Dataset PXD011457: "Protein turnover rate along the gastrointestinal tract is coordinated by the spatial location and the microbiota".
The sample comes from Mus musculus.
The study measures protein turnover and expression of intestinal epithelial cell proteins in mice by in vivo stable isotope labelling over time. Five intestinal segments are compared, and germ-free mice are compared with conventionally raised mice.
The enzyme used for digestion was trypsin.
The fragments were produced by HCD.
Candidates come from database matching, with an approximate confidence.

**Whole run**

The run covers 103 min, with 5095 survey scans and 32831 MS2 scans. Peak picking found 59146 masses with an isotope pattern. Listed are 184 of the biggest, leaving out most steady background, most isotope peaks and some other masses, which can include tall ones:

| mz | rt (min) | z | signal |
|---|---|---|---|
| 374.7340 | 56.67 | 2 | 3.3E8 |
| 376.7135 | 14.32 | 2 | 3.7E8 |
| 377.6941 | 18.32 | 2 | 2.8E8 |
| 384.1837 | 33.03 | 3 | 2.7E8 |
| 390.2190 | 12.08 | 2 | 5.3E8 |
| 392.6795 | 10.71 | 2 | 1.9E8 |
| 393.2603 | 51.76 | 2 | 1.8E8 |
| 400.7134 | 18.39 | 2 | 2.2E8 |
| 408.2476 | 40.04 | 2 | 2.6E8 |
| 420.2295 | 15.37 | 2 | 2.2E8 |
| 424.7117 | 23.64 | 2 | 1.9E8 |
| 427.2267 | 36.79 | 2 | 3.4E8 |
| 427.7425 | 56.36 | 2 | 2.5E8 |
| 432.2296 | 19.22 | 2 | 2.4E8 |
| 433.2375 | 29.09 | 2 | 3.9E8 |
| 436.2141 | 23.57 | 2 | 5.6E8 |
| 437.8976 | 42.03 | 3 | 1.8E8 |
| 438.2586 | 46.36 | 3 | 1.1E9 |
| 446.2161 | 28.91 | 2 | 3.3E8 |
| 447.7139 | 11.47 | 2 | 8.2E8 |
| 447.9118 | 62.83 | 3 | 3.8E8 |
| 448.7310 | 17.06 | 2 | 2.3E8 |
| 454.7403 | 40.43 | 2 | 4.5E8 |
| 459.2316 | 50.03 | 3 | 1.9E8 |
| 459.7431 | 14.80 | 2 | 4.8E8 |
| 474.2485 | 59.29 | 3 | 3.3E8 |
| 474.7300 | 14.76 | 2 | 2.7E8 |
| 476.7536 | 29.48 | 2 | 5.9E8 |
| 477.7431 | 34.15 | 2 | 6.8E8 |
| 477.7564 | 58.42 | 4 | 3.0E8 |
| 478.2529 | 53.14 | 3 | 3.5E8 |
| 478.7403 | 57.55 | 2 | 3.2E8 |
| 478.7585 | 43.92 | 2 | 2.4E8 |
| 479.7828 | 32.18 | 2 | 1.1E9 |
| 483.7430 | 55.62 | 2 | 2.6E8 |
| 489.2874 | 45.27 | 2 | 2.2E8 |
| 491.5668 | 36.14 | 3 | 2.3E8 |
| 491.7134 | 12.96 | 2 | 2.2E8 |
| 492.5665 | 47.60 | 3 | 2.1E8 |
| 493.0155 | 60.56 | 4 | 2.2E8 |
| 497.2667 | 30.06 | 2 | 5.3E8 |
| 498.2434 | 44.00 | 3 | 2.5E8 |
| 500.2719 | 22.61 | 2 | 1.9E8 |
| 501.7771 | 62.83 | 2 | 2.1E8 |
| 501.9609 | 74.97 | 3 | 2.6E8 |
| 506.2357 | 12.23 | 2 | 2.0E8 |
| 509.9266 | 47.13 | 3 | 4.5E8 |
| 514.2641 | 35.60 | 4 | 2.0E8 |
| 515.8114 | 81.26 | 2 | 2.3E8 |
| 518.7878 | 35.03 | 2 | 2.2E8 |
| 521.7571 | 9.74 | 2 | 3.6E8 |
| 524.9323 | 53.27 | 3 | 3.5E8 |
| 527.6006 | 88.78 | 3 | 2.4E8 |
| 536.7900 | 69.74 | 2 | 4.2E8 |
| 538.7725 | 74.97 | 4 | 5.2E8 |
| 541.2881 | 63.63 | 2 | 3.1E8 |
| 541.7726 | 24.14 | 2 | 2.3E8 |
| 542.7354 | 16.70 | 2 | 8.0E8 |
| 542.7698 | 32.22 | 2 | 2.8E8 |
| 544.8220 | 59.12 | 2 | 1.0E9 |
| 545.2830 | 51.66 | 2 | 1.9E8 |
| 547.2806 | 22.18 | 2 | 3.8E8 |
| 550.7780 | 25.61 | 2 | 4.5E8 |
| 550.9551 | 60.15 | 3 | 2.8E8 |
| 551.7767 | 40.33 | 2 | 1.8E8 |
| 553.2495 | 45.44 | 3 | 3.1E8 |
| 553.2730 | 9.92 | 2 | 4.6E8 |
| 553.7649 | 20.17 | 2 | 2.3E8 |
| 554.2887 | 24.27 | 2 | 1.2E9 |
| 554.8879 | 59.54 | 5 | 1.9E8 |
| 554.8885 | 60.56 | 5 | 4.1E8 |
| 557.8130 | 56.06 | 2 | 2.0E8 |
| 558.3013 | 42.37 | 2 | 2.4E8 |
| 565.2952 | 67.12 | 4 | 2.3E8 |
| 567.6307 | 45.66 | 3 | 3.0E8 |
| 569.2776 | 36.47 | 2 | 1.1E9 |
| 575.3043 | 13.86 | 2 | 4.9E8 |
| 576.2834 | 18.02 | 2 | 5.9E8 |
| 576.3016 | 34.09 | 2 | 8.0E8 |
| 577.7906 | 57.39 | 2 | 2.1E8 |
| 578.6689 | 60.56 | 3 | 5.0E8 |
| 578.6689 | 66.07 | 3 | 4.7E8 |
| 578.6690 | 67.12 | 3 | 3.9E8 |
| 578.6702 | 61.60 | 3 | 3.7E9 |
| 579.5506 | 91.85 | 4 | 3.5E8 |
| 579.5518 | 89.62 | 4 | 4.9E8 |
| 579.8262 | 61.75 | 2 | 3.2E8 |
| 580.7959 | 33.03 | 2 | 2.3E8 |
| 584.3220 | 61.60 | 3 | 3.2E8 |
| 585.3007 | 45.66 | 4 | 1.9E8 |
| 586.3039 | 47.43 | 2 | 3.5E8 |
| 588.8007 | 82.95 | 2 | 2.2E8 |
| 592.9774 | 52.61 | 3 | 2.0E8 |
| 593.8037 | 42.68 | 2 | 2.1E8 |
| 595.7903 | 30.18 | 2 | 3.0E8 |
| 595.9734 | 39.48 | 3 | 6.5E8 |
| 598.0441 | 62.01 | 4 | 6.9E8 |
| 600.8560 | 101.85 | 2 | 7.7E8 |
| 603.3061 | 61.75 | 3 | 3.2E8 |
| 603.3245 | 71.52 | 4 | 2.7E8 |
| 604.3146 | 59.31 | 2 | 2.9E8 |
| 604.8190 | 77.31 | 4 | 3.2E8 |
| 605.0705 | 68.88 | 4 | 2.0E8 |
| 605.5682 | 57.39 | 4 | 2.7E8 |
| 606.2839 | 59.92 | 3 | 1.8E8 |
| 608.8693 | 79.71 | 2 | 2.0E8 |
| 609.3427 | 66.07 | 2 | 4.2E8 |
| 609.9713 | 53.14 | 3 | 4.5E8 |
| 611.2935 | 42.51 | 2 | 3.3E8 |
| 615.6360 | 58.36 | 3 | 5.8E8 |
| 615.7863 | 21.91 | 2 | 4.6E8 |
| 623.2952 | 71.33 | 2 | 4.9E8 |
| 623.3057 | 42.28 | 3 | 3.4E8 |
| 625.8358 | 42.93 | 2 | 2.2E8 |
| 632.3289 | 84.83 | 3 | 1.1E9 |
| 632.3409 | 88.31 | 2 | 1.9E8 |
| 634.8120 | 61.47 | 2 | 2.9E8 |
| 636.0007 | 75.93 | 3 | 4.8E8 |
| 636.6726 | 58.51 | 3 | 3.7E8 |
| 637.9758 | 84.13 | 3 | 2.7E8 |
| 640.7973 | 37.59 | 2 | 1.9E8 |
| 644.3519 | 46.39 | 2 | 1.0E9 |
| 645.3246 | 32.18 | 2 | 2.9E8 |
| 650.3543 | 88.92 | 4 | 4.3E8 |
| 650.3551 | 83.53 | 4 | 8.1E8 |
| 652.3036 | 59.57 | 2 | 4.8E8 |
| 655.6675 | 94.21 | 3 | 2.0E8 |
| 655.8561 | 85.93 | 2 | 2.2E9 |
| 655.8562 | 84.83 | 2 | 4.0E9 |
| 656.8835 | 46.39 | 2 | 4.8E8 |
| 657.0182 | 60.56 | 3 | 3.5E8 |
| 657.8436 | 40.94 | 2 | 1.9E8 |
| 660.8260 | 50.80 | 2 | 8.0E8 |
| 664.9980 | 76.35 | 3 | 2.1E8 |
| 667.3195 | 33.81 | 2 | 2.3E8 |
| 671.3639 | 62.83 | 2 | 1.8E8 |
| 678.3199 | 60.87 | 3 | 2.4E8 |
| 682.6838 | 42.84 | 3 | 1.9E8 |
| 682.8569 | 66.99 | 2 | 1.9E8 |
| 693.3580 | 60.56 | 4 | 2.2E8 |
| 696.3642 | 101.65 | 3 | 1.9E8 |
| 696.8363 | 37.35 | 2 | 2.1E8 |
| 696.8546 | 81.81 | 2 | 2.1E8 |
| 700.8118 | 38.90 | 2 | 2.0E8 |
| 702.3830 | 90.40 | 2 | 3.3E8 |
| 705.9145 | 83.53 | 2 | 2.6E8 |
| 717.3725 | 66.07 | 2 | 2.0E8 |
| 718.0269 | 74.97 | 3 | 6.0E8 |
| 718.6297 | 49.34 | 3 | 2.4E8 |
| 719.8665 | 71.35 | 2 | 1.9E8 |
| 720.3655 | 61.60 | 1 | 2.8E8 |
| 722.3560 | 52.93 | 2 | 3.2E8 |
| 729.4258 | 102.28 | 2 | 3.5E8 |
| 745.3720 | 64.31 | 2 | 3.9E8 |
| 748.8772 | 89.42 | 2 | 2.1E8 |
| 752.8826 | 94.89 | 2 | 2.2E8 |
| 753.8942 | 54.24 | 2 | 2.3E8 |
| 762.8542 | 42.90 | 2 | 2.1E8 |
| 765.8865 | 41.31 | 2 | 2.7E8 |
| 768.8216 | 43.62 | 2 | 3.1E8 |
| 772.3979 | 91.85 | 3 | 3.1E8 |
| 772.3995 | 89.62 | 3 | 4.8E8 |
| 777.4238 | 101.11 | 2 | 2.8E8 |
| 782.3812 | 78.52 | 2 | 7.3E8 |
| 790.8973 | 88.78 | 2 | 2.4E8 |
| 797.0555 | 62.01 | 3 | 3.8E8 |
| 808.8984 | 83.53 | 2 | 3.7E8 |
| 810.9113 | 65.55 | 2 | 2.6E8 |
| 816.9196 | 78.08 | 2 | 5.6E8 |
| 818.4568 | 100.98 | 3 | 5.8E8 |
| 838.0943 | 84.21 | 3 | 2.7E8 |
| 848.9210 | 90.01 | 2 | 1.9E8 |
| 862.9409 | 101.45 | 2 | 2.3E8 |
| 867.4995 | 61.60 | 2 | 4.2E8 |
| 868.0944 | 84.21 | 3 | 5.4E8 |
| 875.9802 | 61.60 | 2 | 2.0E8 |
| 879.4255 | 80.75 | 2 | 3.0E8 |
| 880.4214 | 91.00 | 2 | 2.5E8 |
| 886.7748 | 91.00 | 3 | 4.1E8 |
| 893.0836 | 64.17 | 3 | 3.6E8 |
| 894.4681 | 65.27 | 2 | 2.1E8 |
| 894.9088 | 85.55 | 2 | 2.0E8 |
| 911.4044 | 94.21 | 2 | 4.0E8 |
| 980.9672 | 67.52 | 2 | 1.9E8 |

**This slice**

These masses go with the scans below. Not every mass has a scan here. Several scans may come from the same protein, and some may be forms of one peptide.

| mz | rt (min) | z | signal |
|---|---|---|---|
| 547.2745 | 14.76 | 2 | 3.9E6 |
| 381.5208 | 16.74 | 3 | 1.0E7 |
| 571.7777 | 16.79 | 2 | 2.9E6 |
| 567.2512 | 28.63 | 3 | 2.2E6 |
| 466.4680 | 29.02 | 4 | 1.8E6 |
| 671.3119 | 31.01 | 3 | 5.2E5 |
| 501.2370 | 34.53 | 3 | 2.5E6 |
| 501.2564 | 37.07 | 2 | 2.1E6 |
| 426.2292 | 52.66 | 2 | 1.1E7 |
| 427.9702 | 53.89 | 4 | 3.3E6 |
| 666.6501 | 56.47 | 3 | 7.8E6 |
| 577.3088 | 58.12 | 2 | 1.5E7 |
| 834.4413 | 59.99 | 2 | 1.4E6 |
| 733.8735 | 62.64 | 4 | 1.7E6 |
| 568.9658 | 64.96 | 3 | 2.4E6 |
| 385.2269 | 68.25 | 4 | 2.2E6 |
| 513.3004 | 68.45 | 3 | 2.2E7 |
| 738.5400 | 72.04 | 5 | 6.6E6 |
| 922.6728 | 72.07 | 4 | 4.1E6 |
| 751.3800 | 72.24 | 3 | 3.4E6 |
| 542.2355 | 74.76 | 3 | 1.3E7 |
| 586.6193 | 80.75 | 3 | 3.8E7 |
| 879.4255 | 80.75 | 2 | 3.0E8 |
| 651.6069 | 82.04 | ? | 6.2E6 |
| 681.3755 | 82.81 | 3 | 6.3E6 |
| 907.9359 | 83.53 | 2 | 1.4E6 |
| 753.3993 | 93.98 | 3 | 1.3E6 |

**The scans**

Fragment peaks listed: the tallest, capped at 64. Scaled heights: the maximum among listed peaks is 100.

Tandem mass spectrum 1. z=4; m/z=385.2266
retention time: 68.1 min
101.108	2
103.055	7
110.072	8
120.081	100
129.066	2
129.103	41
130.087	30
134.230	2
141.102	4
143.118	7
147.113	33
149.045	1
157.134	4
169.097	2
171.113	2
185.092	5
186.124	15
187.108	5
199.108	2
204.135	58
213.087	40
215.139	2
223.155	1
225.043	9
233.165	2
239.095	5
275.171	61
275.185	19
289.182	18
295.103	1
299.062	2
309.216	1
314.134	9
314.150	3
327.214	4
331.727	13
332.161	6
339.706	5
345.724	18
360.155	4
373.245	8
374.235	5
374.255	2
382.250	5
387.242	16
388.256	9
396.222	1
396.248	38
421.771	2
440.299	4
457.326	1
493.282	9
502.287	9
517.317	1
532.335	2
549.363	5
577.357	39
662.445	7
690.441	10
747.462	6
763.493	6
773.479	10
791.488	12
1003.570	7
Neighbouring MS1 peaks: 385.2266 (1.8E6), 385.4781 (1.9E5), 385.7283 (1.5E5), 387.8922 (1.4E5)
Interpreted peaks:
mz,ion
147.113,y(1)
204.135,y(2)
275.171,y(3)
388.256,y(4)
171.113,b(2)
327.214,b(3)
440.299,b(4)
577.357,b(5)
289.182,b(5)++
690.441,b(6)
345.724,b(6)++
791.488,b(7)
396.248,b(7)++
1003.570,b(9)
502.287,b(9)++
129.103,y(1)-H2O
130.087,y(1)-NH3
186.124,y(2)-H2O
187.108,y(2)-NH3
773.479,b(7)-H2O
387.242,b(7)-H2O++
493.282,b(9)-H2O++
143.118,a(2)
549.363,a(5)
662.445,a(6)
763.493,a(7)
129.066,AG internal
185.092,PD-CO internal
199.108,TP internal
213.087,PD internal
215.139,LT internal
314.134,TPD internal
360.155,PDF internal
101.108,imm(K)
110.072,imm(H)
120.081,imm(F)
Top candidate: GIRIHLTPDFLAGK
Conf.: 99%

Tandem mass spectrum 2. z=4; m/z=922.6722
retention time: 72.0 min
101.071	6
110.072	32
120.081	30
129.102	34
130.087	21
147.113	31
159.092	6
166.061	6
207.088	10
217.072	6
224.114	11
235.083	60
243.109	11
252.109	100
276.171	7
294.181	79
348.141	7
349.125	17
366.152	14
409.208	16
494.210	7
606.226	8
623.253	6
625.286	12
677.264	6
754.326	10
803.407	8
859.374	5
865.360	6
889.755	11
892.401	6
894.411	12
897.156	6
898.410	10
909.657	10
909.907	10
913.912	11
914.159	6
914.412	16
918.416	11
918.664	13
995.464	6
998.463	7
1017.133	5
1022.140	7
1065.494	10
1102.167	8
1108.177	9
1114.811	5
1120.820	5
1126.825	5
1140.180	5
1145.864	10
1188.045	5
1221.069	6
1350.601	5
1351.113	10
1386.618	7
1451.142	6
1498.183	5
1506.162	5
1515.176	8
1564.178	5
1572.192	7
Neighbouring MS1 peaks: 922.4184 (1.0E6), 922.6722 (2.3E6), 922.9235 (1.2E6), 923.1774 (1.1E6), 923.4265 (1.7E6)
Interpreted peaks:
mz,ion
147.113,y(1)
294.181,y(2)
409.208,y(3)
625.286,y(5)
754.326,y(6)
995.464,y(8)
889.755,y(21)+++
998.463,y(24)+++
1022.140,y(25)+++
1145.864,y(28)+++
252.109,b(2)
366.152,b(3)
494.210,b(4)
623.253,b(5)
129.102,y(1)-H2O
130.087,y(1)-NH3
276.171,y(2)-H2O
865.360,y(7)-NH3
235.083,b(2)-NH3
348.141,b(3)-H2O
349.125,b(3)-NH3
606.226,b(5)-NH3
677.264,b(6)-NH3
224.114,a(2)
243.109,NQ internal
101.071,imm(Q)
110.072,imm(H)
120.081,imm(F)
159.092,imm(W)
Top candidate: NHNQEAPNDQNQRC(cam)NLRSTWEVIQESEDFK at M+1
Conf.: 85%
Next best: something else (confidence 15%)

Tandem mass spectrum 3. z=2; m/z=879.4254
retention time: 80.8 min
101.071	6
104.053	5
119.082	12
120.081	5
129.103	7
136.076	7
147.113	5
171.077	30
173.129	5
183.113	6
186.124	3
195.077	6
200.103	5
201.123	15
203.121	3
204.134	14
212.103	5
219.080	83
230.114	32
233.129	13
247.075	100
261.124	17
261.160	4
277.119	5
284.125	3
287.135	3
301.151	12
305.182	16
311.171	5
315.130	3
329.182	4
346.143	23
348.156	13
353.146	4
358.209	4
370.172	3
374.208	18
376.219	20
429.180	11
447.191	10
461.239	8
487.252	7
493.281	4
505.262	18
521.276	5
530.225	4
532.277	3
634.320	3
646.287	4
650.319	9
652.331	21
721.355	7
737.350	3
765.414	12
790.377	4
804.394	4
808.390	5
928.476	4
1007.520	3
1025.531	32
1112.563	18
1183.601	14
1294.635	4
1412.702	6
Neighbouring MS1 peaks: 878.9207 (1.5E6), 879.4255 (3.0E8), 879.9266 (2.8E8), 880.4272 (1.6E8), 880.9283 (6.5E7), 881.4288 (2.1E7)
Interpreted peaks:
mz,ion
147.113,y(1)
204.134,y(2)
305.182,y(3)
376.219,y(4)
505.262,y(5)
652.331,y(6)
765.414,y(7)
928.476,y(8)
1025.531,y(9)
1112.563,y(10)
1183.601,y(11)
1412.702,y(13)
247.075,b(2)
346.143,b(3)
447.191,b(4)
646.287,b(6)
129.103,y(1)-H2O
186.124,y(2)-H2O
358.209,y(4)-H2O
487.252,y(5)-H2O
634.320,y(6)-H2O
1007.520,y(9)-H2O
1294.635,y(12)-NH3
429.180,b(4)-H2O
219.080,a(2)
173.129,VT-CO internal
183.113,VT-H2O internal
200.103,QA internal
201.123,VT internal
212.103,TQ-H2O internal
230.114,TQ internal
233.129,PY-CO internal
261.124,PY internal
261.160,LF internal
277.119,FE internal
287.135,QAS internal
301.151,TQA internal
311.171,VTQ-H2O internal
329.182,VTQ internal
348.156,SPY internal
374.208,PYL internal
461.239,SPYL internal
521.276,PYLF internal
650.319,PYLFE internal
721.355,PYLFEA internal
101.071,imm(Q)
104.053,imm(M)
120.081,imm(F)
136.076,imm(Y)
Top candidate: DMVTQASPYLFEATGK
Conf.: 99%

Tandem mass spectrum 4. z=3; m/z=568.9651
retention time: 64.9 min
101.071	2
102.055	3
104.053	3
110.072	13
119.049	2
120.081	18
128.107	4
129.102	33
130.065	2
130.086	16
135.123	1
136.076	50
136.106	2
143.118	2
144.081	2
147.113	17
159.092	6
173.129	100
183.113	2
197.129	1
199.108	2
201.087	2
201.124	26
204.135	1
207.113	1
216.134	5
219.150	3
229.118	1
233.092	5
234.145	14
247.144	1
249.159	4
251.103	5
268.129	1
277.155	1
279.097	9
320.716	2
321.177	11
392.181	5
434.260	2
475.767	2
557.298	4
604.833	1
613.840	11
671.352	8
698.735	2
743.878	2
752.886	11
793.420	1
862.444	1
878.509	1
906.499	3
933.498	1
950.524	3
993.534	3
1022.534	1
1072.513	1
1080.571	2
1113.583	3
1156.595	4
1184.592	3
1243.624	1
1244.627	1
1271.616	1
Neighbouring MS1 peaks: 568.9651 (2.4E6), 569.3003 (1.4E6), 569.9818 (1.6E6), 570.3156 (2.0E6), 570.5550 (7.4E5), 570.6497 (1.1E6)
Interpreted peaks:
mz,ion
147.113,y(1)
234.145,y(2)
321.177,y(3)
434.260,y(4)
950.524,y(9)
475.767,y(9)++
1113.583,y(10)
557.298,y(10)++
613.840,y(11)++
671.352,y(12)++
752.886,y(13)++
201.124,b(2)
1271.616,b(11)
129.102,y(1)-H2O
130.086,y(1)-NH3
216.134,y(2)-H2O
933.498,y(9)-NH3
604.833,y(11)-H2O++
743.878,y(13)-H2O++
183.113,b(2)-H2O
173.129,a(2)
1243.624,a(11)
229.118,DL internal
249.159,LY-CO internal
251.103,YD-CO internal
277.155,LY internal
279.097,YD internal
392.181,LYD internal
136.076,imm(Y)
1244.627,a(11) iso1
Top candidate: SLYDLYTRTTGLSSK
Conf.: 99%

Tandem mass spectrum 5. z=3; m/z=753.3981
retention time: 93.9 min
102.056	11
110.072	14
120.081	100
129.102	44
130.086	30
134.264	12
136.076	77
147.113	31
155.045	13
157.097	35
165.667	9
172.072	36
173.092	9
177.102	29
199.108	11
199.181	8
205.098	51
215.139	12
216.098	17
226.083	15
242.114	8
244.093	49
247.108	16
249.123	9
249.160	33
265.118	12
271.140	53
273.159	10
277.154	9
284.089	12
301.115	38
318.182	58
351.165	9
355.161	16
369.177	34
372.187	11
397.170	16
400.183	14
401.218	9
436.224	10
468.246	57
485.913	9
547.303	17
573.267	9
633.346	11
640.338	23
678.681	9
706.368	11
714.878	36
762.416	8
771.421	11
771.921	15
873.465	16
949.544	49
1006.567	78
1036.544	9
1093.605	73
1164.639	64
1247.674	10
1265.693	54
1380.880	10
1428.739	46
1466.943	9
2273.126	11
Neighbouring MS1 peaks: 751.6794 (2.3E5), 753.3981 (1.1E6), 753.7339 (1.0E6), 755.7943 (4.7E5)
Interpreted peaks:
mz,ion
147.113,y(1)
199.108,y(3)++
640.338,y(5)
949.544,y(8)
1006.567,y(9)
1093.605,y(10)
547.303,y(10)++
1164.639,y(11)
1265.693,y(12)
633.346,y(12)++
1428.739,y(13)
714.878,y(13)++
771.421,y(14)++
873.465,y(16)++
157.097,b(2)
271.140,b(3)
400.183,b(4)
130.086,y(1)-NH3
1247.674,y(12)-H2O
706.368,y(13)-NH3++
762.416,y(14)-H2O++
129.102,a(2)
372.187,a(4)
172.072,GN internal
173.092,TA internal
177.102,GF-CO internal
205.098,GF internal
216.098,ASG internal
226.083,NE-H2O internal
242.114,SGP internal
244.093,NE internal
247.108,YT-H2O internal
249.160,LY-CO internal
265.118,YT internal
277.154,LY internal
301.115,GNE internal
318.182,LGF internal
102.056,imm(E)
120.081,imm(F)
136.076,imm(Y)
771.921,y(14)++ iso1
Top candidate: VGNELGFLYTASGPLVRSSYK
Conf.: 99%

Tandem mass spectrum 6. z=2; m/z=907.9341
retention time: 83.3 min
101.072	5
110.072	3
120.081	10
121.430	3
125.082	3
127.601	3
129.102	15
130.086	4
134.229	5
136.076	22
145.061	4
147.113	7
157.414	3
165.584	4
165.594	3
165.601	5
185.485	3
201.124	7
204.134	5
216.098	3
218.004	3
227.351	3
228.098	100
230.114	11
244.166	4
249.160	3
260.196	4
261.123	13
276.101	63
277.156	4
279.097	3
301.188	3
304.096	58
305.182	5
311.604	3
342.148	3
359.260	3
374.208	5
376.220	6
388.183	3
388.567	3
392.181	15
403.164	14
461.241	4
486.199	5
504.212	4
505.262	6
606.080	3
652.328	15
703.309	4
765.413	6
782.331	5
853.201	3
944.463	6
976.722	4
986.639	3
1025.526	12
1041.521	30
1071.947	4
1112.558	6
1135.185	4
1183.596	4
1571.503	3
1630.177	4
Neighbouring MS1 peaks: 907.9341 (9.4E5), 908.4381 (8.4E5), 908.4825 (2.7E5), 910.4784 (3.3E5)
Relative to scan 3, this peptide measures about 57.02 Da heavier. The peaks in common include scan 3's y(3), y(4), y(5), y(6), y(7), y(9), y(10) and y(11). Moved by the same mass: scan 3's b(2) to 304.096, b(3) to 403.164, b(4) to 504.212, b(6) to 703.309.
Interpreted peaks:
mz,ion
147.113,y(1)
204.134,y(2)
305.182,y(3)
376.220,y(4)
505.262,y(5)
652.328,y(6)
765.413,y(7)
1025.526,y(9)
1112.558,y(10)
1183.596,y(11)
304.096,b(2)
403.164,b(3)
504.212,b(4)
703.309,b(6)
129.102,y(1)-H2O
130.086,y(1)-NH3
486.199,b(4)-H2O
145.061,a(1)
276.101,a(2)
201.124,VT internal
230.114,TQ internal
249.160,YL-CO internal
261.123,PY internal
277.156,YL internal
374.208,PYL internal
388.183,TQAS internal
461.241,SPYL internal
101.072,imm(Q)
120.081,imm(F)
136.076,imm(Y)
Top candidate: (cam)-DMVTQASPYLFEATGK
Conf.: 75%
Next best: something else (confidence 25%)

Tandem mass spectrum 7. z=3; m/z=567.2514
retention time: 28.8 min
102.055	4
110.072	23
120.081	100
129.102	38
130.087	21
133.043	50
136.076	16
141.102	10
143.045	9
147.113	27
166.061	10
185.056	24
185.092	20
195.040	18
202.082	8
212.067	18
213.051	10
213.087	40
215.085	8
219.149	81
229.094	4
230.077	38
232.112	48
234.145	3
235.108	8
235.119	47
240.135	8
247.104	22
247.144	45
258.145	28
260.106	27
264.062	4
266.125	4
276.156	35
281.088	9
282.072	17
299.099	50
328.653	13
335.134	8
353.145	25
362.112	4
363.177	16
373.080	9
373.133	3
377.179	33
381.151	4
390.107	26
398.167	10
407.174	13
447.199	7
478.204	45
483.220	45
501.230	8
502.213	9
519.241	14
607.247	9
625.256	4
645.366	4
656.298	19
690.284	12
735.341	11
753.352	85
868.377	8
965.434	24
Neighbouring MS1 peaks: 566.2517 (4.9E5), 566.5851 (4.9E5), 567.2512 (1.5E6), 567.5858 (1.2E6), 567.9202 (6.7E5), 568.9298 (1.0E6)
Interpreted peaks:
mz,ion
147.113,y(1)
276.156,y(2)
519.241,y(4)
656.298,y(5)
328.653,y(5)++
753.352,y(6)
377.179,y(6)++
868.377,y(7)
965.434,y(8)
483.220,y(8)++
230.077,b(2)
390.107,b(3)
129.102,y(1)-H2O
130.087,y(1)-NH3
258.145,y(2)-H2O
501.230,y(4)-H2O
502.213,y(4)-NH3
735.341,y(6)-H2O
212.067,b(2)-H2O
213.051,b(2)-NH3
373.080,b(3)-NH3
202.082,a(2)
362.112,a(3)
185.092,PD-CO internal
213.087,PD internal
219.149,VF-CO internal
232.112,C(cam)V-CO internal
235.119,PH internal
247.144,VF internal
260.106,C(cam)V internal
266.125,HQ internal
363.177,PHQ internal
373.133,QN(deam)E internal
381.151,HQN(deam) internal
407.174,C(cam)VF internal
447.199,PDPH internal
478.204,DPHQ internal
607.247,PHQN(deam)E internal
690.284,PDPHQN(deam) internal
102.055,imm(E)
110.072,imm(H)
120.081,imm(F)
133.043,imm(C(cam))
Top candidate: DNC(cam)VFVPDPHQN(deam)EK
Conf.: 95%

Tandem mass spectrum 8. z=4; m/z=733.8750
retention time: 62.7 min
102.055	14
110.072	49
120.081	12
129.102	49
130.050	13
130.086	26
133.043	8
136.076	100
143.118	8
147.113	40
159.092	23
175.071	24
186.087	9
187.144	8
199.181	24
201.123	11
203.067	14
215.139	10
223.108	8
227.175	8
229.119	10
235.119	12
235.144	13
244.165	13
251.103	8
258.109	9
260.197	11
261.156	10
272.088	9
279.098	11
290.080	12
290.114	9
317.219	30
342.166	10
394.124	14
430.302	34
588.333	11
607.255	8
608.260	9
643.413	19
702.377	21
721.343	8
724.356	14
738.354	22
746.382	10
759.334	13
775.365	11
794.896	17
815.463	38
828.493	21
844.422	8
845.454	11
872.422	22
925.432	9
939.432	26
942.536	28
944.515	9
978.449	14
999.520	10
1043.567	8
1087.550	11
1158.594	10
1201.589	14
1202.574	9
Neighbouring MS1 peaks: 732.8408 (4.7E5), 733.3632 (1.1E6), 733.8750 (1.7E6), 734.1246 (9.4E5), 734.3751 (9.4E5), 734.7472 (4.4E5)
Interpreted peaks:
mz,ion
147.113,y(1)
260.197,y(2)
317.219,y(3)
430.302,y(4)
643.413,y(6)
828.493,y(8)
942.536,y(9)
203.067,b(2)
759.334,b(8)
872.422,b(9)
1201.589,b(12)
738.354,b(14)++
794.896,b(15)++
939.432,b(17)++
721.343,b(20)+++
129.102,y(1)-H2O
130.086,y(1)-NH3
272.088,b(3)-H2O
175.071,a(2)
844.422,a(9)
186.087,GQ internal
187.144,LT-CO internal
199.181,LL-CO internal
215.139,LT internal
227.175,LL internal
290.080,C(cam)E internal
102.055,imm(E)
110.072,imm(H)
133.043,imm(C(cam))
Top candidate: DSSAARNGLLTDHHIC(cam)EINGQNVIGLK
Conf.: 99%

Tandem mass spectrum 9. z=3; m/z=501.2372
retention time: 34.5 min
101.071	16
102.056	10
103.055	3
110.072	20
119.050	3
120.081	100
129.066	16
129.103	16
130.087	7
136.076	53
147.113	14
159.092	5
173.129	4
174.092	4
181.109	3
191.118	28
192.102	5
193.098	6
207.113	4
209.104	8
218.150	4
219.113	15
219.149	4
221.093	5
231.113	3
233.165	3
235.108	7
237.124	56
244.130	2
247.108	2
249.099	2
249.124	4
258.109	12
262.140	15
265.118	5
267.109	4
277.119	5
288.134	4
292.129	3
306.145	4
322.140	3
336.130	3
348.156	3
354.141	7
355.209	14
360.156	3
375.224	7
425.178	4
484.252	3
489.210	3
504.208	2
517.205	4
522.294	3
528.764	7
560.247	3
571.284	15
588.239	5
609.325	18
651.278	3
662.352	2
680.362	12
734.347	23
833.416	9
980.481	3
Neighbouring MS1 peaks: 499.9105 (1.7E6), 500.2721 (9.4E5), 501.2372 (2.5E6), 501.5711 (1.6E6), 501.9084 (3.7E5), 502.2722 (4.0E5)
Interpreted peaks:
mz,ion
147.113,y(1)
218.150,y(2)
355.209,y(3)
484.252,y(4)
571.284,y(5)
734.347,y(6)
833.416,y(7)
980.481,y(8)
265.118,b(2)
322.140,b(3)
129.103,y(1)-H2O
130.087,y(1)-NH3
247.108,b(2)-H2O
504.208,b(5)-H2O
651.278,b(6)-H2O
237.124,a(2)
101.071,GA-CO internal
129.066,GA internal
181.109,HA-CO internal
193.098,YG-CO internal
209.104,HA internal
221.093,YG internal
249.099,EH-H2O internal
249.124,EF-CO internal
258.109,GAE internal
267.109,EH internal
277.119,EF internal
292.129,YGA internal
336.130,SEH-H2O internal
348.156,AEF internal
354.141,SEH internal
425.178,SEHA internal
517.205,YSEH internal
102.056,imm(E)
110.072,imm(H)
120.081,imm(F)
136.076,imm(Y)
Top candidate: TYGAEFVYSEHAK
Conf.: 99%

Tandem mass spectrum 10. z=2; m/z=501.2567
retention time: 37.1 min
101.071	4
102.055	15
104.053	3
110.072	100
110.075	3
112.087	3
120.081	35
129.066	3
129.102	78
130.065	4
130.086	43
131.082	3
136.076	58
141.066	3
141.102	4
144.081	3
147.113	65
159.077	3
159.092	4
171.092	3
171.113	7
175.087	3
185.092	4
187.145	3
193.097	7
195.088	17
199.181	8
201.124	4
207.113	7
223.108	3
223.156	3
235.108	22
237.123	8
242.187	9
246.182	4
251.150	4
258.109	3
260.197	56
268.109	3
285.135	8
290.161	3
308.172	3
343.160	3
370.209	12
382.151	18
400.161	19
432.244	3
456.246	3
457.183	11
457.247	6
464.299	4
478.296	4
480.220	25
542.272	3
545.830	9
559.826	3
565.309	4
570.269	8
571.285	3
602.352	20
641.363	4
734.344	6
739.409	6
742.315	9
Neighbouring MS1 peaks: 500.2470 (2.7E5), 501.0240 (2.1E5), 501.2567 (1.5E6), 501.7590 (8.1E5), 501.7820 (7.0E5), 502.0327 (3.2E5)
Interpreted peaks:
mz,ion
147.113,y(1)
260.197,y(2)
432.244,y(4)
602.352,y(6)
739.409,y(7)
370.209,y(7)++
400.161,b(3)
457.183,b(4)
570.269,b(5)
742.315,b(7)
129.102,y(1)-H2O
130.086,y(1)-NH3
242.187,y(2)-H2O
382.151,b(3)-H2O
235.108,a(2)
542.272,a(5)
171.113,GL internal
195.088,HG internal
285.135,FH internal
308.172,HGL internal
343.160,GLGD internal
110.072,imm(H)
120.081,imm(F)
Top candidate: DFHGLGDLK
Conf.: 99%

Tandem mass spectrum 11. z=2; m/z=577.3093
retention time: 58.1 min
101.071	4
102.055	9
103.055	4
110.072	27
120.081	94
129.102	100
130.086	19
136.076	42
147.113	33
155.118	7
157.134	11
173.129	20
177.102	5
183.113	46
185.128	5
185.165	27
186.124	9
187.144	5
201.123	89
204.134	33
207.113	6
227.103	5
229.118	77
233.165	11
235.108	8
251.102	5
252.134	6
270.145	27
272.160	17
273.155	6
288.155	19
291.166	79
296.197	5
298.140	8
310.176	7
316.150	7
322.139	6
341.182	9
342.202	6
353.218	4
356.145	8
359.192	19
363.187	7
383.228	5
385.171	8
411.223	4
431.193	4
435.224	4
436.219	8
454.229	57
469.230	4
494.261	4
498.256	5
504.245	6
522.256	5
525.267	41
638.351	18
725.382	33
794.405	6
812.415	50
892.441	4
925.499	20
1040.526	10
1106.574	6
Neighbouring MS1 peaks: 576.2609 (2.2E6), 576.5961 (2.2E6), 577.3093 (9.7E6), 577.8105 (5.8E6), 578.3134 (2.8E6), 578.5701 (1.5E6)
Interpreted peaks:
mz,ion
147.113,y(1)
204.134,y(2)
291.166,y(3)
454.229,y(4)
525.267,y(5)
638.351,y(6)
725.382,y(7)
812.415,y(8)
925.499,y(9)
1040.526,y(10)
229.118,b(2)
342.202,b(3)
129.102,y(1)-H2O
130.086,y(1)-NH3
186.124,y(2)-H2O
273.155,y(3)-H2O
436.219,y(4)-H2O
794.405,y(8)-H2O
411.223,b(4)-H2O
498.256,b(5)-H2O
201.123,a(2)
157.134,LA-CO internal
185.128,LA internal
207.113,AY-CO internal
235.108,AY internal
251.102,YS internal
270.145,LSS-H2O internal
272.160,SLA internal
288.155,LSS internal
298.140,DLS-H2O internal
316.150,DLS internal
322.139,AYS internal
359.192,SSLA internal
435.224,SLAY internal
136.076,imm(Y)
Top candidate: LDLSSLAYSGK
Conf.: 99%

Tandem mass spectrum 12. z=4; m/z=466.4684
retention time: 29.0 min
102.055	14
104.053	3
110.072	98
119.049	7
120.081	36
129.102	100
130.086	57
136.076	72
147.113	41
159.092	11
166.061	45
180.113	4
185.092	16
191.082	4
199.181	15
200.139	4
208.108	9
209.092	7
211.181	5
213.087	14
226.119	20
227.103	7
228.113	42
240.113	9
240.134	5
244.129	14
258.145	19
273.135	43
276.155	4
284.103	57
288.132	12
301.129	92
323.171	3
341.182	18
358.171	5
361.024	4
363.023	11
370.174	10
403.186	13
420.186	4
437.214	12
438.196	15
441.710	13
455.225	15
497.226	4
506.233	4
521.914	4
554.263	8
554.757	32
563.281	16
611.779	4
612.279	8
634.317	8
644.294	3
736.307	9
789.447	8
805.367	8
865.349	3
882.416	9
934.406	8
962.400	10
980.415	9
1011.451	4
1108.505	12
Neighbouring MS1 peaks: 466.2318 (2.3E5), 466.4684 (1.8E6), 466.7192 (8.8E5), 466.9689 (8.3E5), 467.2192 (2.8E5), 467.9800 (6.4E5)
Interpreted peaks:
mz,ion
147.113,y(1)
276.155,y(2)
554.263,y(4)
882.416,y(7)
441.710,y(7)++
1011.451,y(8)
506.233,y(8)++
1108.505,y(9)
554.757,y(9)++
370.174,y(9)+++
611.779,y(10)++
301.129,b(2)
129.102,y(1)-H2O
130.086,y(1)-NH3
258.145,y(2)-H2O
497.226,y(8)-H2O++
273.135,a(2)
185.092,PD-CO internal
209.092,PE-H2O internal
213.087,PD internal
227.103,PE internal
244.129,DK internal
341.182,PDK internal
358.171,DKN internal
455.225,PDKN internal
102.055,imm(E)
104.053,imm(M)
110.072,imm(H)
120.081,imm(F)
136.076,imm(Y)
Top candidate: YHPDKNPEGRDMFEK
Conf.: 99%

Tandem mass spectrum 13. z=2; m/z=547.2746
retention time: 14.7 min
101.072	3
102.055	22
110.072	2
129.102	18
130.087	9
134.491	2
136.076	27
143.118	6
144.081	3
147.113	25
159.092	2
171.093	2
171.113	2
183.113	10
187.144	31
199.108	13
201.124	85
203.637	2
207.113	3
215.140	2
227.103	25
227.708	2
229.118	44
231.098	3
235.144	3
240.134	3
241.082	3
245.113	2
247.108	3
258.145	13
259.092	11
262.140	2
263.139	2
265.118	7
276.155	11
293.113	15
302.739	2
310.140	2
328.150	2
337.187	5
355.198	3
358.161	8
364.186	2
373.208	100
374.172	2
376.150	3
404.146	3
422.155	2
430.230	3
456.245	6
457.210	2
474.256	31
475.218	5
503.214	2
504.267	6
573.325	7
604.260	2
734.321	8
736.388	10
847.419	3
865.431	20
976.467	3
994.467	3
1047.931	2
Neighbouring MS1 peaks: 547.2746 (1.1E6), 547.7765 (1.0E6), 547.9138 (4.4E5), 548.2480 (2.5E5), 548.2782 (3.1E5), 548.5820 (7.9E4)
Interpreted peaks:
mz,ion
147.113,y(1)
276.155,y(2)
373.208,y(3)
474.256,y(4)
573.325,y(5)
736.388,y(6)
865.431,y(7)
994.467,y(8)
229.118,b(2)
358.161,b(3)
129.102,y(1)-H2O
130.087,y(1)-NH3
258.145,y(2)-H2O
355.198,y(3)-H2O
456.245,y(4)-H2O
847.419,y(7)-H2O
976.467,y(8)-H2O
503.214,b(4)-H2O
201.124,a(2)
171.113,TP-CO internal
199.108,TP internal
227.103,PE internal
231.098,EE-CO internal
235.144,YV-CO internal
241.082,EE-H2O internal
259.092,EE internal
263.139,YV internal
265.118,EY-CO internal
293.113,EY internal
310.140,TPE-H2O internal
328.150,TPE internal
364.186,YVT internal
404.146,EEY-H2O internal
422.155,EEY internal
102.055,imm(E)
136.076,imm(Y)
Top candidate: VEEYVTPEK
Conf.: 99%

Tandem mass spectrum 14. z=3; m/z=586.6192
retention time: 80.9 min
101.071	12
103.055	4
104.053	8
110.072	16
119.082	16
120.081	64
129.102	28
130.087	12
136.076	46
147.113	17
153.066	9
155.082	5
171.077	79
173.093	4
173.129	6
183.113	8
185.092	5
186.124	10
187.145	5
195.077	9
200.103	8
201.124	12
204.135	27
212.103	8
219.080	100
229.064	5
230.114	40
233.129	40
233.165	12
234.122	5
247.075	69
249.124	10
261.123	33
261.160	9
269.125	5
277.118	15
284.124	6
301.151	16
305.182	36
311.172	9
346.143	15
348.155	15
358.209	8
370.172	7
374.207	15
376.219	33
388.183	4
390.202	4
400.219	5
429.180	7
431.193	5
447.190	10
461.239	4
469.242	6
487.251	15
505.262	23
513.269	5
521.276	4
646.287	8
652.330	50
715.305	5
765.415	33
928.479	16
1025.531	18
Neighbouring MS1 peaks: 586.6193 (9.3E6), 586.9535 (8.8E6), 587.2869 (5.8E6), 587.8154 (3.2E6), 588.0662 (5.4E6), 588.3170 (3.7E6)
The same neutral mass as scan 3, in a different charge state and at about the same time. Recurring here: that scan's y(2), y(3), y(4), y(5), y(6), y(7), y(8) and y(9).
Interpreted peaks:
mz,ion
147.113,y(1)
204.135,y(2)
305.182,y(3)
376.219,y(4)
505.262,y(5)
652.330,y(6)
765.415,y(7)
928.479,y(8)
1025.531,y(9)
513.269,y(9)++
247.075,b(2)
346.143,b(3)
447.190,b(4)
646.287,b(6)
129.102,y(1)-H2O
130.087,y(1)-NH3
186.124,y(2)-H2O
358.209,y(4)-H2O
487.251,y(5)-H2O
374.207,y(7)-H2O++
229.064,b(2)-H2O
429.180,b(4)-H2O
715.305,b(7)-H2O
219.080,a(2)
155.082,AT-H2O internal
173.093,AT internal
173.129,VT-CO internal
183.113,VT-H2O internal
185.092,SP internal
200.103,QA internal
201.124,VT internal
212.103,TQ-H2O internal
230.114,TQ internal
233.129,PY-CO internal
233.165,LF-CO internal
249.124,FE-CO internal
261.123,PY internal
261.160,LF internal
277.118,FE internal
301.151,TQA internal
348.155,SPY internal
388.183,TQAS internal
390.202,LFE internal
400.219,VTQA internal
461.239,SPYL internal
521.276,PYLF internal
101.071,imm(Q)
104.053,imm(M)
120.081,imm(F)
136.076,imm(Y)
Top candidate: DMVTQASPYLFEATGK
Conf.: 99%

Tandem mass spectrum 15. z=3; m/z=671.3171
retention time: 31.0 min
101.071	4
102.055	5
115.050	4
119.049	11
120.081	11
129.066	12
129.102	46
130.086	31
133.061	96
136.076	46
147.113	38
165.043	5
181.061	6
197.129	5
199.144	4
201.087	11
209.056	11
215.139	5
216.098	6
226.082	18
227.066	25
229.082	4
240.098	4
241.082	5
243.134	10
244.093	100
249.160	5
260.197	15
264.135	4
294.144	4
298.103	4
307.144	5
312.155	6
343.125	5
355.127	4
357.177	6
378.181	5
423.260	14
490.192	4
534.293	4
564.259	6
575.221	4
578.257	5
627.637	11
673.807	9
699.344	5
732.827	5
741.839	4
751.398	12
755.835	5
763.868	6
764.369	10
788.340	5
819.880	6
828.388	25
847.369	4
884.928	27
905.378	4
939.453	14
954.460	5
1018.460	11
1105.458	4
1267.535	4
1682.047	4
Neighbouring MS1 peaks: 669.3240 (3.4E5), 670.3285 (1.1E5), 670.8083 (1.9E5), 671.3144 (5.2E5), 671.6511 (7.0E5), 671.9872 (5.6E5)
Interpreted peaks:
mz,ion
147.113,y(1)
260.197,y(2)
423.260,y(3)
751.398,y(6)
699.344,y(11)++
763.868,y(12)++
828.388,y(13)++
884.928,y(14)++
244.093,b(2)
357.177,b(3)
129.102,y(1)-H2O
130.086,y(1)-NH3
534.293,y(4)-NH3
819.880,y(13)-NH3++
226.082,b(2)-H2O
227.066,b(2)-NH3
216.098,a(2)
201.087,AE internal
215.139,LE-CO internal
243.134,LE internal
575.221,EEC(cam)R internal
101.071,imm(Q)
102.055,imm(E)
136.076,imm(Y)
764.369,y(12)++ iso1
Top candidate: DQLEEC(cam)RKSDAEQYLK
Conf.: 99%

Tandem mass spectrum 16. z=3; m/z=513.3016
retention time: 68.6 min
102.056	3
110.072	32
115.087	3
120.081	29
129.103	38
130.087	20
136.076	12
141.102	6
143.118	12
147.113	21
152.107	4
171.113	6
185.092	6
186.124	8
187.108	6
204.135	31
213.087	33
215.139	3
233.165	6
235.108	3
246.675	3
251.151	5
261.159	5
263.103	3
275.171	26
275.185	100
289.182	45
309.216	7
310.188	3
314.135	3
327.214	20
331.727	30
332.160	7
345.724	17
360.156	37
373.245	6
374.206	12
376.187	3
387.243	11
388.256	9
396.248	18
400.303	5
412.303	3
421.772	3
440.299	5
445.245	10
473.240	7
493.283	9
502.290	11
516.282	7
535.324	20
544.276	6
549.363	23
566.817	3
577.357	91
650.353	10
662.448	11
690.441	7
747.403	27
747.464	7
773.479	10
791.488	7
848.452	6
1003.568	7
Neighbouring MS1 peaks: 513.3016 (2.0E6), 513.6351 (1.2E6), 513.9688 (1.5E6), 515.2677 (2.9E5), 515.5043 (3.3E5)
Same neutral mass as scan 1, in a different charge state. Shared peaks include scan 1's b(7), b(7)++, b(9), b(9)++, y(1), y(2), y(3) and y(4).
Interpreted peaks:
mz,ion
147.113,y(1)
204.135,y(2)
275.171,y(3)
388.256,y(4)
535.324,y(5)
650.353,y(6)
747.403,y(7)
374.206,y(7)++
848.452,y(8)
171.113,b(2)
327.214,b(3)
440.299,b(4)
577.357,b(5)
289.182,b(5)++
690.441,b(6)
345.724,b(6)++
791.488,b(7)
396.248,b(7)++
1003.568,b(9)
502.290,b(9)++
129.103,y(1)-H2O
130.087,y(1)-NH3
186.124,y(2)-H2O
187.108,y(2)-NH3
310.188,b(3)-NH3
773.479,b(7)-H2O
387.243,b(7)-H2O++
493.283,b(9)-H2O++
566.817,b(10)-H2O++
143.118,a(2)
412.303,a(4)
549.363,a(5)
662.448,a(6)
185.092,PD-CO internal
213.087,PD internal
215.139,LT internal
233.165,FL-CO internal
235.108,DF-CO internal
251.151,IH internal
261.159,FL internal
263.103,DF internal
314.135,TPD internal
360.156,PDF internal
376.187,DFL internal
473.240,PDFL internal
544.276,PDFLA internal
110.072,imm(H)
120.081,imm(F)
Top candidate: GIRIHLTPDFLAGK
Conf.: 99%

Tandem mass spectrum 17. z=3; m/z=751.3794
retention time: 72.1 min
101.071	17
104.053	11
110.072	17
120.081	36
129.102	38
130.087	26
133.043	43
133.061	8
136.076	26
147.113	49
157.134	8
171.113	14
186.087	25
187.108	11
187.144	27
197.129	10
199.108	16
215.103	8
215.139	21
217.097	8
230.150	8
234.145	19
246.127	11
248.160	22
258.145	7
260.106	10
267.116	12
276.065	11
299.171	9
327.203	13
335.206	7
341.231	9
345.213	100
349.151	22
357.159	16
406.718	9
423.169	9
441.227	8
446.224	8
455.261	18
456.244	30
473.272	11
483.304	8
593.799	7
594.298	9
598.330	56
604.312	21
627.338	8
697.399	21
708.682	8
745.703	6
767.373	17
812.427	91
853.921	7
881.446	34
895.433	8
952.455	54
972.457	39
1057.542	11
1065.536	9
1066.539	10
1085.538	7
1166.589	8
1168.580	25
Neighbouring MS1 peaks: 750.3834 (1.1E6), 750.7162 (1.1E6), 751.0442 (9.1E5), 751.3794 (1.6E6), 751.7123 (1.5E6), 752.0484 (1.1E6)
Interpreted peaks:
mz,ion
147.113,y(1)
248.160,y(2)
345.213,y(3)
473.272,y(4)
604.312,y(5)
767.373,y(6)
895.433,y(7)
952.455,y(8)
1065.536,y(9)
1166.589,y(10)
341.231,b(3)
483.304,b(5)
598.330,b(6)
697.399,b(7)
812.427,b(8)
406.718,b(8)++
972.457,b(9)
1085.538,b(10)
593.799,b(11)++
129.102,y(1)-H2O
130.087,y(1)-NH3
230.150,y(2)-H2O
327.203,y(3)-H2O
455.261,y(4)-H2O
456.244,y(4)-NH3
1168.580,b(11)-H2O
157.134,a(2)
1057.542,a(10)
171.113,LG internal
186.087,GQ internal
187.108,DV-CO internal
187.144,LT-CO internal
197.129,LT-H2O internal
199.108,PT internal
215.103,DV internal
215.139,LT internal
260.106,MQ internal
276.065,DC(cam) internal
299.171,LGQ internal
349.151,GQY internal
357.159,MQP internal
423.169,QYM internal
101.071,imm(Q)
104.053,imm(M)
133.043,imm(C(cam))
136.076,imm(Y)
594.298,b(11)++ iso1
1066.539,y(9) iso1
Top candidate: ALRAADVDC(cam)LTLGQYMQPTK at M+1
Conf.: 99%

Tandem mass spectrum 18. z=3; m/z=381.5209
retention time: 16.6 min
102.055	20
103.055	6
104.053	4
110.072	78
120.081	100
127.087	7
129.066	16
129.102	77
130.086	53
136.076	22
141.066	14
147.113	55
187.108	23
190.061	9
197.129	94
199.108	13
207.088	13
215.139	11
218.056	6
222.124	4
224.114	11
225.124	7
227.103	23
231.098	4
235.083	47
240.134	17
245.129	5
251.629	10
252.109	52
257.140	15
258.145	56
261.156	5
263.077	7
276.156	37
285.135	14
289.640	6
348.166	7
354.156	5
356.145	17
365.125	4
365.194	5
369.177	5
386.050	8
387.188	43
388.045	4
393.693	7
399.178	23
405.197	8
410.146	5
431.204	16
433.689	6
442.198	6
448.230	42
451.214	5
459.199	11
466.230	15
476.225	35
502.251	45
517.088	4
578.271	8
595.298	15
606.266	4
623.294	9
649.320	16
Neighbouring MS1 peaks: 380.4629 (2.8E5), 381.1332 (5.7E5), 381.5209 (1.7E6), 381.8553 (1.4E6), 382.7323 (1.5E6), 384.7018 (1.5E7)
Interpreted peaks:
mz,ion
147.113,y(1)
276.156,y(2)
405.197,y(3)
502.251,y(4)
251.629,y(4)++
649.320,y(5)
393.693,y(6)++
129.102,y(1)-H2O
130.086,y(1)-NH3
258.145,y(2)-H2O
387.188,y(3)-H2O
442.198,y(7)-NH3++
225.124,b(2)-H2O
476.225,b(4)-H2O
623.294,b(5)-H2O
102.055,a(1)
215.139,a(2)
199.108,PE-CO internal
224.114,NH-CO internal
227.103,PE internal
245.129,FP internal
252.109,NH internal
257.140,HF-CO internal
285.135,HF internal
356.145,PEE internal
365.194,LNH internal
399.178,NHF internal
110.072,imm(H)
120.081,imm(F)
Top candidate: ELNHFPEEK
Conf.: 99%

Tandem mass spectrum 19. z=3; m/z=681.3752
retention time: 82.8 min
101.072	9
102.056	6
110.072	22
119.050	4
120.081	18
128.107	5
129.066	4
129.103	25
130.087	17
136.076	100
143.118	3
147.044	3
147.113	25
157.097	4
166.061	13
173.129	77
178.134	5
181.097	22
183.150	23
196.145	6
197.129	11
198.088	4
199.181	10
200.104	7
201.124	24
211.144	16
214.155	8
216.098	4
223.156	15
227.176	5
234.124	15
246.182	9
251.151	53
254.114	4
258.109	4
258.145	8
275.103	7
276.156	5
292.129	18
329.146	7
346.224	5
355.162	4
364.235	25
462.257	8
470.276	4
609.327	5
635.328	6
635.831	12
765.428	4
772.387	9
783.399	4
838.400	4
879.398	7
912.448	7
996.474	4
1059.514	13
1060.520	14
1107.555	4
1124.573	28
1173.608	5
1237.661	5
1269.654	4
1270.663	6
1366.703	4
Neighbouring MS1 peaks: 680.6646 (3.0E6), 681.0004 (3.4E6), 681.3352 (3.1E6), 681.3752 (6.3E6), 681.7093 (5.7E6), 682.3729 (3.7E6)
Interpreted peaks:
mz,ion
147.113,y(1)
246.182,y(2)
462.257,y(4)
609.327,y(5)
765.428,y(6)
1124.573,y(9)
1237.661,y(10)
1366.703,y(11)
783.399,y(13)++
251.151,b(2)
364.235,b(3)
129.103,y(1)-H2O
130.087,y(1)-NH3
1107.555,y(9)-NH3
346.224,b(3)-H2O
223.156,a(2)
329.146,AQE internal
101.072,imm(Q)
102.056,imm(E)
110.072,imm(H)
120.081,imm(F)
Top candidate: LHLIAQELPFDRFSEVK
Conf.: 99%

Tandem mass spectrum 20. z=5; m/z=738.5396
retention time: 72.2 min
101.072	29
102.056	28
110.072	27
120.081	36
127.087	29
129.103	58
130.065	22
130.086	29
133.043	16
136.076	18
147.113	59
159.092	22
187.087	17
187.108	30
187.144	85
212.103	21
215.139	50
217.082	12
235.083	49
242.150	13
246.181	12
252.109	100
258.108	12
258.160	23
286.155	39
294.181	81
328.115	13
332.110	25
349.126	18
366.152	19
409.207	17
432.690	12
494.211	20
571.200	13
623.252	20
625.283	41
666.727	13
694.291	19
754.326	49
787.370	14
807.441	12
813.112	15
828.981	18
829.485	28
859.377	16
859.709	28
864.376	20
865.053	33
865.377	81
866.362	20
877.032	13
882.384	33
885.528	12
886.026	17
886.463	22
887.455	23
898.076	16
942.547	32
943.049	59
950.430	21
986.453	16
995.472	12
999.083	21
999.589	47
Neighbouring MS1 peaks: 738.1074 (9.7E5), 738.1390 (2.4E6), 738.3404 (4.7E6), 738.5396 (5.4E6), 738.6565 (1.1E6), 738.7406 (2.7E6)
Interpreted peaks:
mz,ion
147.113,y(1)
294.181,y(2)
409.207,y(3)
625.283,y(5)
754.326,y(6)
882.384,y(7)
995.472,y(8)
252.109,b(2)
366.152,b(3)
494.211,b(4)
623.252,b(5)
694.291,b(6)
865.053,b(21)+++
898.076,b(22)+++
129.103,y(1)-H2O
130.086,y(1)-NH3
864.376,y(7)-H2O
432.690,y(7)-H2O++
235.083,b(2)-NH3
349.126,b(3)-NH3
212.103,PN internal
217.082,ES internal
242.150,IQ internal
258.108,QE internal
332.110,SED internal
101.072,imm(Q)
102.056,imm(E)
110.072,imm(H)
120.081,imm(F)
133.043,imm(C(cam))
159.092,imm(W)
865.377,y(7)-H2O iso1
Top candidate: NHNQEAPNDQNQRC(cam)NLRSTWEVIQESEDFK at M+2
Conf.: 80%
Next best: something else (confidence 20%)

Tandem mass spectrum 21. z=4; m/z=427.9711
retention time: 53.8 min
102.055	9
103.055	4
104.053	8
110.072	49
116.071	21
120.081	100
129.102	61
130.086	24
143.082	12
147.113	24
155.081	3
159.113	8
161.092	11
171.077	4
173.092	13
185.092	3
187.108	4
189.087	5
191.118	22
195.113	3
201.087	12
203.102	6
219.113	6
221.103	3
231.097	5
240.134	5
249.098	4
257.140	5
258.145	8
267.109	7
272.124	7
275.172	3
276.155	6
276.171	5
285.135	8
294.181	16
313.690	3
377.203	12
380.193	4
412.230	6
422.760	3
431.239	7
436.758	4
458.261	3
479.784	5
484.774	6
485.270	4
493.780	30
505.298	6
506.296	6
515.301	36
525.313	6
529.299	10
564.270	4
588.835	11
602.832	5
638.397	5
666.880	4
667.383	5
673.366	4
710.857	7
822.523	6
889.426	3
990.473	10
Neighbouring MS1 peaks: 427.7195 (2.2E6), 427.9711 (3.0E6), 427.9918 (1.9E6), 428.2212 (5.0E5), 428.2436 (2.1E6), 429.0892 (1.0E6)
Interpreted peaks:
mz,ion
147.113,y(1)
294.181,y(2)
431.239,y(3)
673.366,y(5)
710.857,y(11)++
187.108,b(2)
129.102,y(1)-H2O
130.086,y(1)-NH3
276.171,y(2)-H2O
159.113,a(2)
380.193,LEH internal
102.055,imm(E)
104.053,imm(M)
110.072,imm(H)
120.081,imm(F)
Top candidate: VSTTVREMMLEHFK at M+1
Conf.: 90%

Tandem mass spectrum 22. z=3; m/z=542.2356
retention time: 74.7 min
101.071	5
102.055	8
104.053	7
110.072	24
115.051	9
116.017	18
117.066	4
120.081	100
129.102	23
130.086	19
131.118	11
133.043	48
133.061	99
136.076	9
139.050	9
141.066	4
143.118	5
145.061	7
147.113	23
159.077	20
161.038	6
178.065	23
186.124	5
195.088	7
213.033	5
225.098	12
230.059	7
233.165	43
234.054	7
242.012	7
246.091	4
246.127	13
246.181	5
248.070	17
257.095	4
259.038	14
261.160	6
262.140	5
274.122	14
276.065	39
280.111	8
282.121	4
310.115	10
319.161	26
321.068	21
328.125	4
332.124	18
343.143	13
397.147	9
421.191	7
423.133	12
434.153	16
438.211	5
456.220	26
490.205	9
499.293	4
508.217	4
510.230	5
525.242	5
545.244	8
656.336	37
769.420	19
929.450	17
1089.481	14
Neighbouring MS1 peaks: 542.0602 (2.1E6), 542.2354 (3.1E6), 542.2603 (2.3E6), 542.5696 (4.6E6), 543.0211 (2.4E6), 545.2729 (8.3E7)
Interpreted peaks:
mz,ion
147.113,y(1)
262.140,y(2)
319.161,y(3)
456.220,y(4)
656.336,y(6)
769.420,y(7)
929.450,y(8)
1089.481,y(9)
545.244,y(9)++
276.065,b(2)
423.133,b(3)
129.102,y(1)-H2O
130.086,y(1)-NH3
438.211,y(4)-H2O
525.242,y(5)-H2O
248.070,a(2)
282.121,SHG internal
310.115,HGD internal
397.147,SHGD internal
421.191,C(cam)FI internal
434.153,IC(cam)C(cam) internal
110.072,imm(H)
120.081,imm(F)
133.043,imm(C(cam))
Top candidate: DC(cam)FIC(cam)C(cam)ILSHGDK
Conf.: 99%

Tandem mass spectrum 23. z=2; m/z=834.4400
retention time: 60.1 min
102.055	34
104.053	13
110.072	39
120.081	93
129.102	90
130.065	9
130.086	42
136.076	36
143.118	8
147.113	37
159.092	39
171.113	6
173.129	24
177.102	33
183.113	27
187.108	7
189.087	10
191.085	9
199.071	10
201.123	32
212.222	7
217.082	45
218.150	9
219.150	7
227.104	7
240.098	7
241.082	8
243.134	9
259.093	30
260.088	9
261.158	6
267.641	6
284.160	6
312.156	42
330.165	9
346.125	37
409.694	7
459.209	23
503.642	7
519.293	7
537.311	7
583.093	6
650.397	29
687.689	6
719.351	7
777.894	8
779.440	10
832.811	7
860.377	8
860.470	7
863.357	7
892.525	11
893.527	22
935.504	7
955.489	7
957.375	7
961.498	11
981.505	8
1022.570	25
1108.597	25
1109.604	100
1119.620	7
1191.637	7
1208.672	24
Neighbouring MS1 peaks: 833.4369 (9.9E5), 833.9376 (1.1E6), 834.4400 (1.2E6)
Interpreted peaks:
mz,ion
147.113,y(1)
537.311,y(4)
650.397,y(5)
779.440,y(6)
892.525,y(7)
1108.597,y(9)
201.123,b(2)
330.165,b(3)
459.209,b(4)
129.102,y(1)-H2O
130.086,y(1)-NH3
183.113,b(2)-H2O
312.156,b(3)-H2O
173.129,a(2)
346.125,SEE internal
102.055,imm(E)
120.081,imm(F)
893.527,y(7) iso1
1109.604,y(9) iso1
Top candidate: LSEEVSELELRSFK at M+2
Conf.: 99%

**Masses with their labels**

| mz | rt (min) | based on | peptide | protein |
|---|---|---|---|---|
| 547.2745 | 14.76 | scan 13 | VEEYVTPEK | Lias |
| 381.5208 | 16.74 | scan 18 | ELNHFPEEK | Fech |
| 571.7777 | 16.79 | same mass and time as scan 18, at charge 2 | ELNHFPEEK | Fech |
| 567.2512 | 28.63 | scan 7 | DNC(cam)VFVPDPHQN(deam)EK | Clca1 |
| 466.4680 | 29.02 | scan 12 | YHPDKNPEGRDMFEK | Dnajc13 |
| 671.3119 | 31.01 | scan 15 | DQLEEC(cam)RKSDAEQYLK | Exoc5 |
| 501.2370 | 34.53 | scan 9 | TYGAEFVYSEHAK | Dnajc13 |
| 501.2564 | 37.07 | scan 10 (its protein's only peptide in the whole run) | DFHGLGDLK | A4gnt (rests on one peptide) |
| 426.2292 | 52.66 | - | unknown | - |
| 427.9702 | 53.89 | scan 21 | VSTTVREMMLEHFK at M+1 | Dnajc13 |
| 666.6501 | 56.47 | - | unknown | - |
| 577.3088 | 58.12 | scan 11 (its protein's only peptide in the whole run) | LDLSSLAYSGK | Fxn (rests on one peptide) |
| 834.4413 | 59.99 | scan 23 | LSEEVSELELRSFK at M+2 | Casp8 |
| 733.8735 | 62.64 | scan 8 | DSSAARNGLLTDHHIC(cam)EINGQNVIGLK | Sdcbp |
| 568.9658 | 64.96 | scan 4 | SLYDLYTRTTGLSSK | Exoc5 |
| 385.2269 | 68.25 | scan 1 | GIRIHLTPDFLAGK | Clca1 |
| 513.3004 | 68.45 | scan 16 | GIRIHLTPDFLAGK | Clca1 |
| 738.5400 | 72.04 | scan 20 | NHNQEAPNDQNQRC(cam)NLRSTWEVIQESEDFK at M+2 (uncertain) | Clca1, if the peptide is right |
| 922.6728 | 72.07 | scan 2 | NHNQEAPNDQNQRC(cam)NLRSTWEVIQESEDFK at M+1 | Clca1 |
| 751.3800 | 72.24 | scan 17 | ALRAADVDC(cam)LTLGQYMQPTK at M+1 | Lias |
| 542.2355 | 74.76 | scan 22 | DC(cam)FIC(cam)C(cam)ILSHGDK | Casp8 |
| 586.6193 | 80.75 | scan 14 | DMVTQASPYLFEATGK | Clca1 |
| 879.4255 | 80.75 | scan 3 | DMVTQASPYLFEATGK | Clca1 |
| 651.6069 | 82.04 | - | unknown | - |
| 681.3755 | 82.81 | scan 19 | LHLIAQELPFDRFSEVK | Exoc5 |
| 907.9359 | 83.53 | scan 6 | (cam)-DMVTQASPYLFEATGK (uncertain) | Clca1, if the peptide is right |
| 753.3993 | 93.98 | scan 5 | VGNELGFLYTASGPLVRSSYK | Lias |

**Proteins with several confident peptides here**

- Scans 1, 2, 3, 7, 14 and 16: 4 peptides of Calcium-activated chloride channel regulator 1 (Clca1, Q9D7Z6). These scans cover residues 55-70, 129-142, 222-235 and 255-284 of its 913 residues. Scans 6 and 20 may belong here too.
- Scans 4, 15 and 19: 3 peptides of Exocyst complex component 5 (Exoc5, Q3TPX4). These scans cover residues 166-182 and 290-320 of its 708 residues.
- Scans 5, 13 and 17: 3 peptides of Lipoyl synthase, mitochondrial (Lias, Q99M04). These scans cover residues 294-313, 318-326 and 333-353 of its 373 residues.
- Scans 9, 12 and 21: 3 peptides of DnaJ heat shock protein family (Hsp40) member C13 (Dnajc13, D4AFX7). These scans cover residues 1336-1350, 1677-1689 and 1943-1956 of its 2248 residues.
- Scans 22 and 23: 2 peptides of Caspase-8 (Casp8, O89110). These scans cover residues 108-121 and 310-322 of its 480 residues.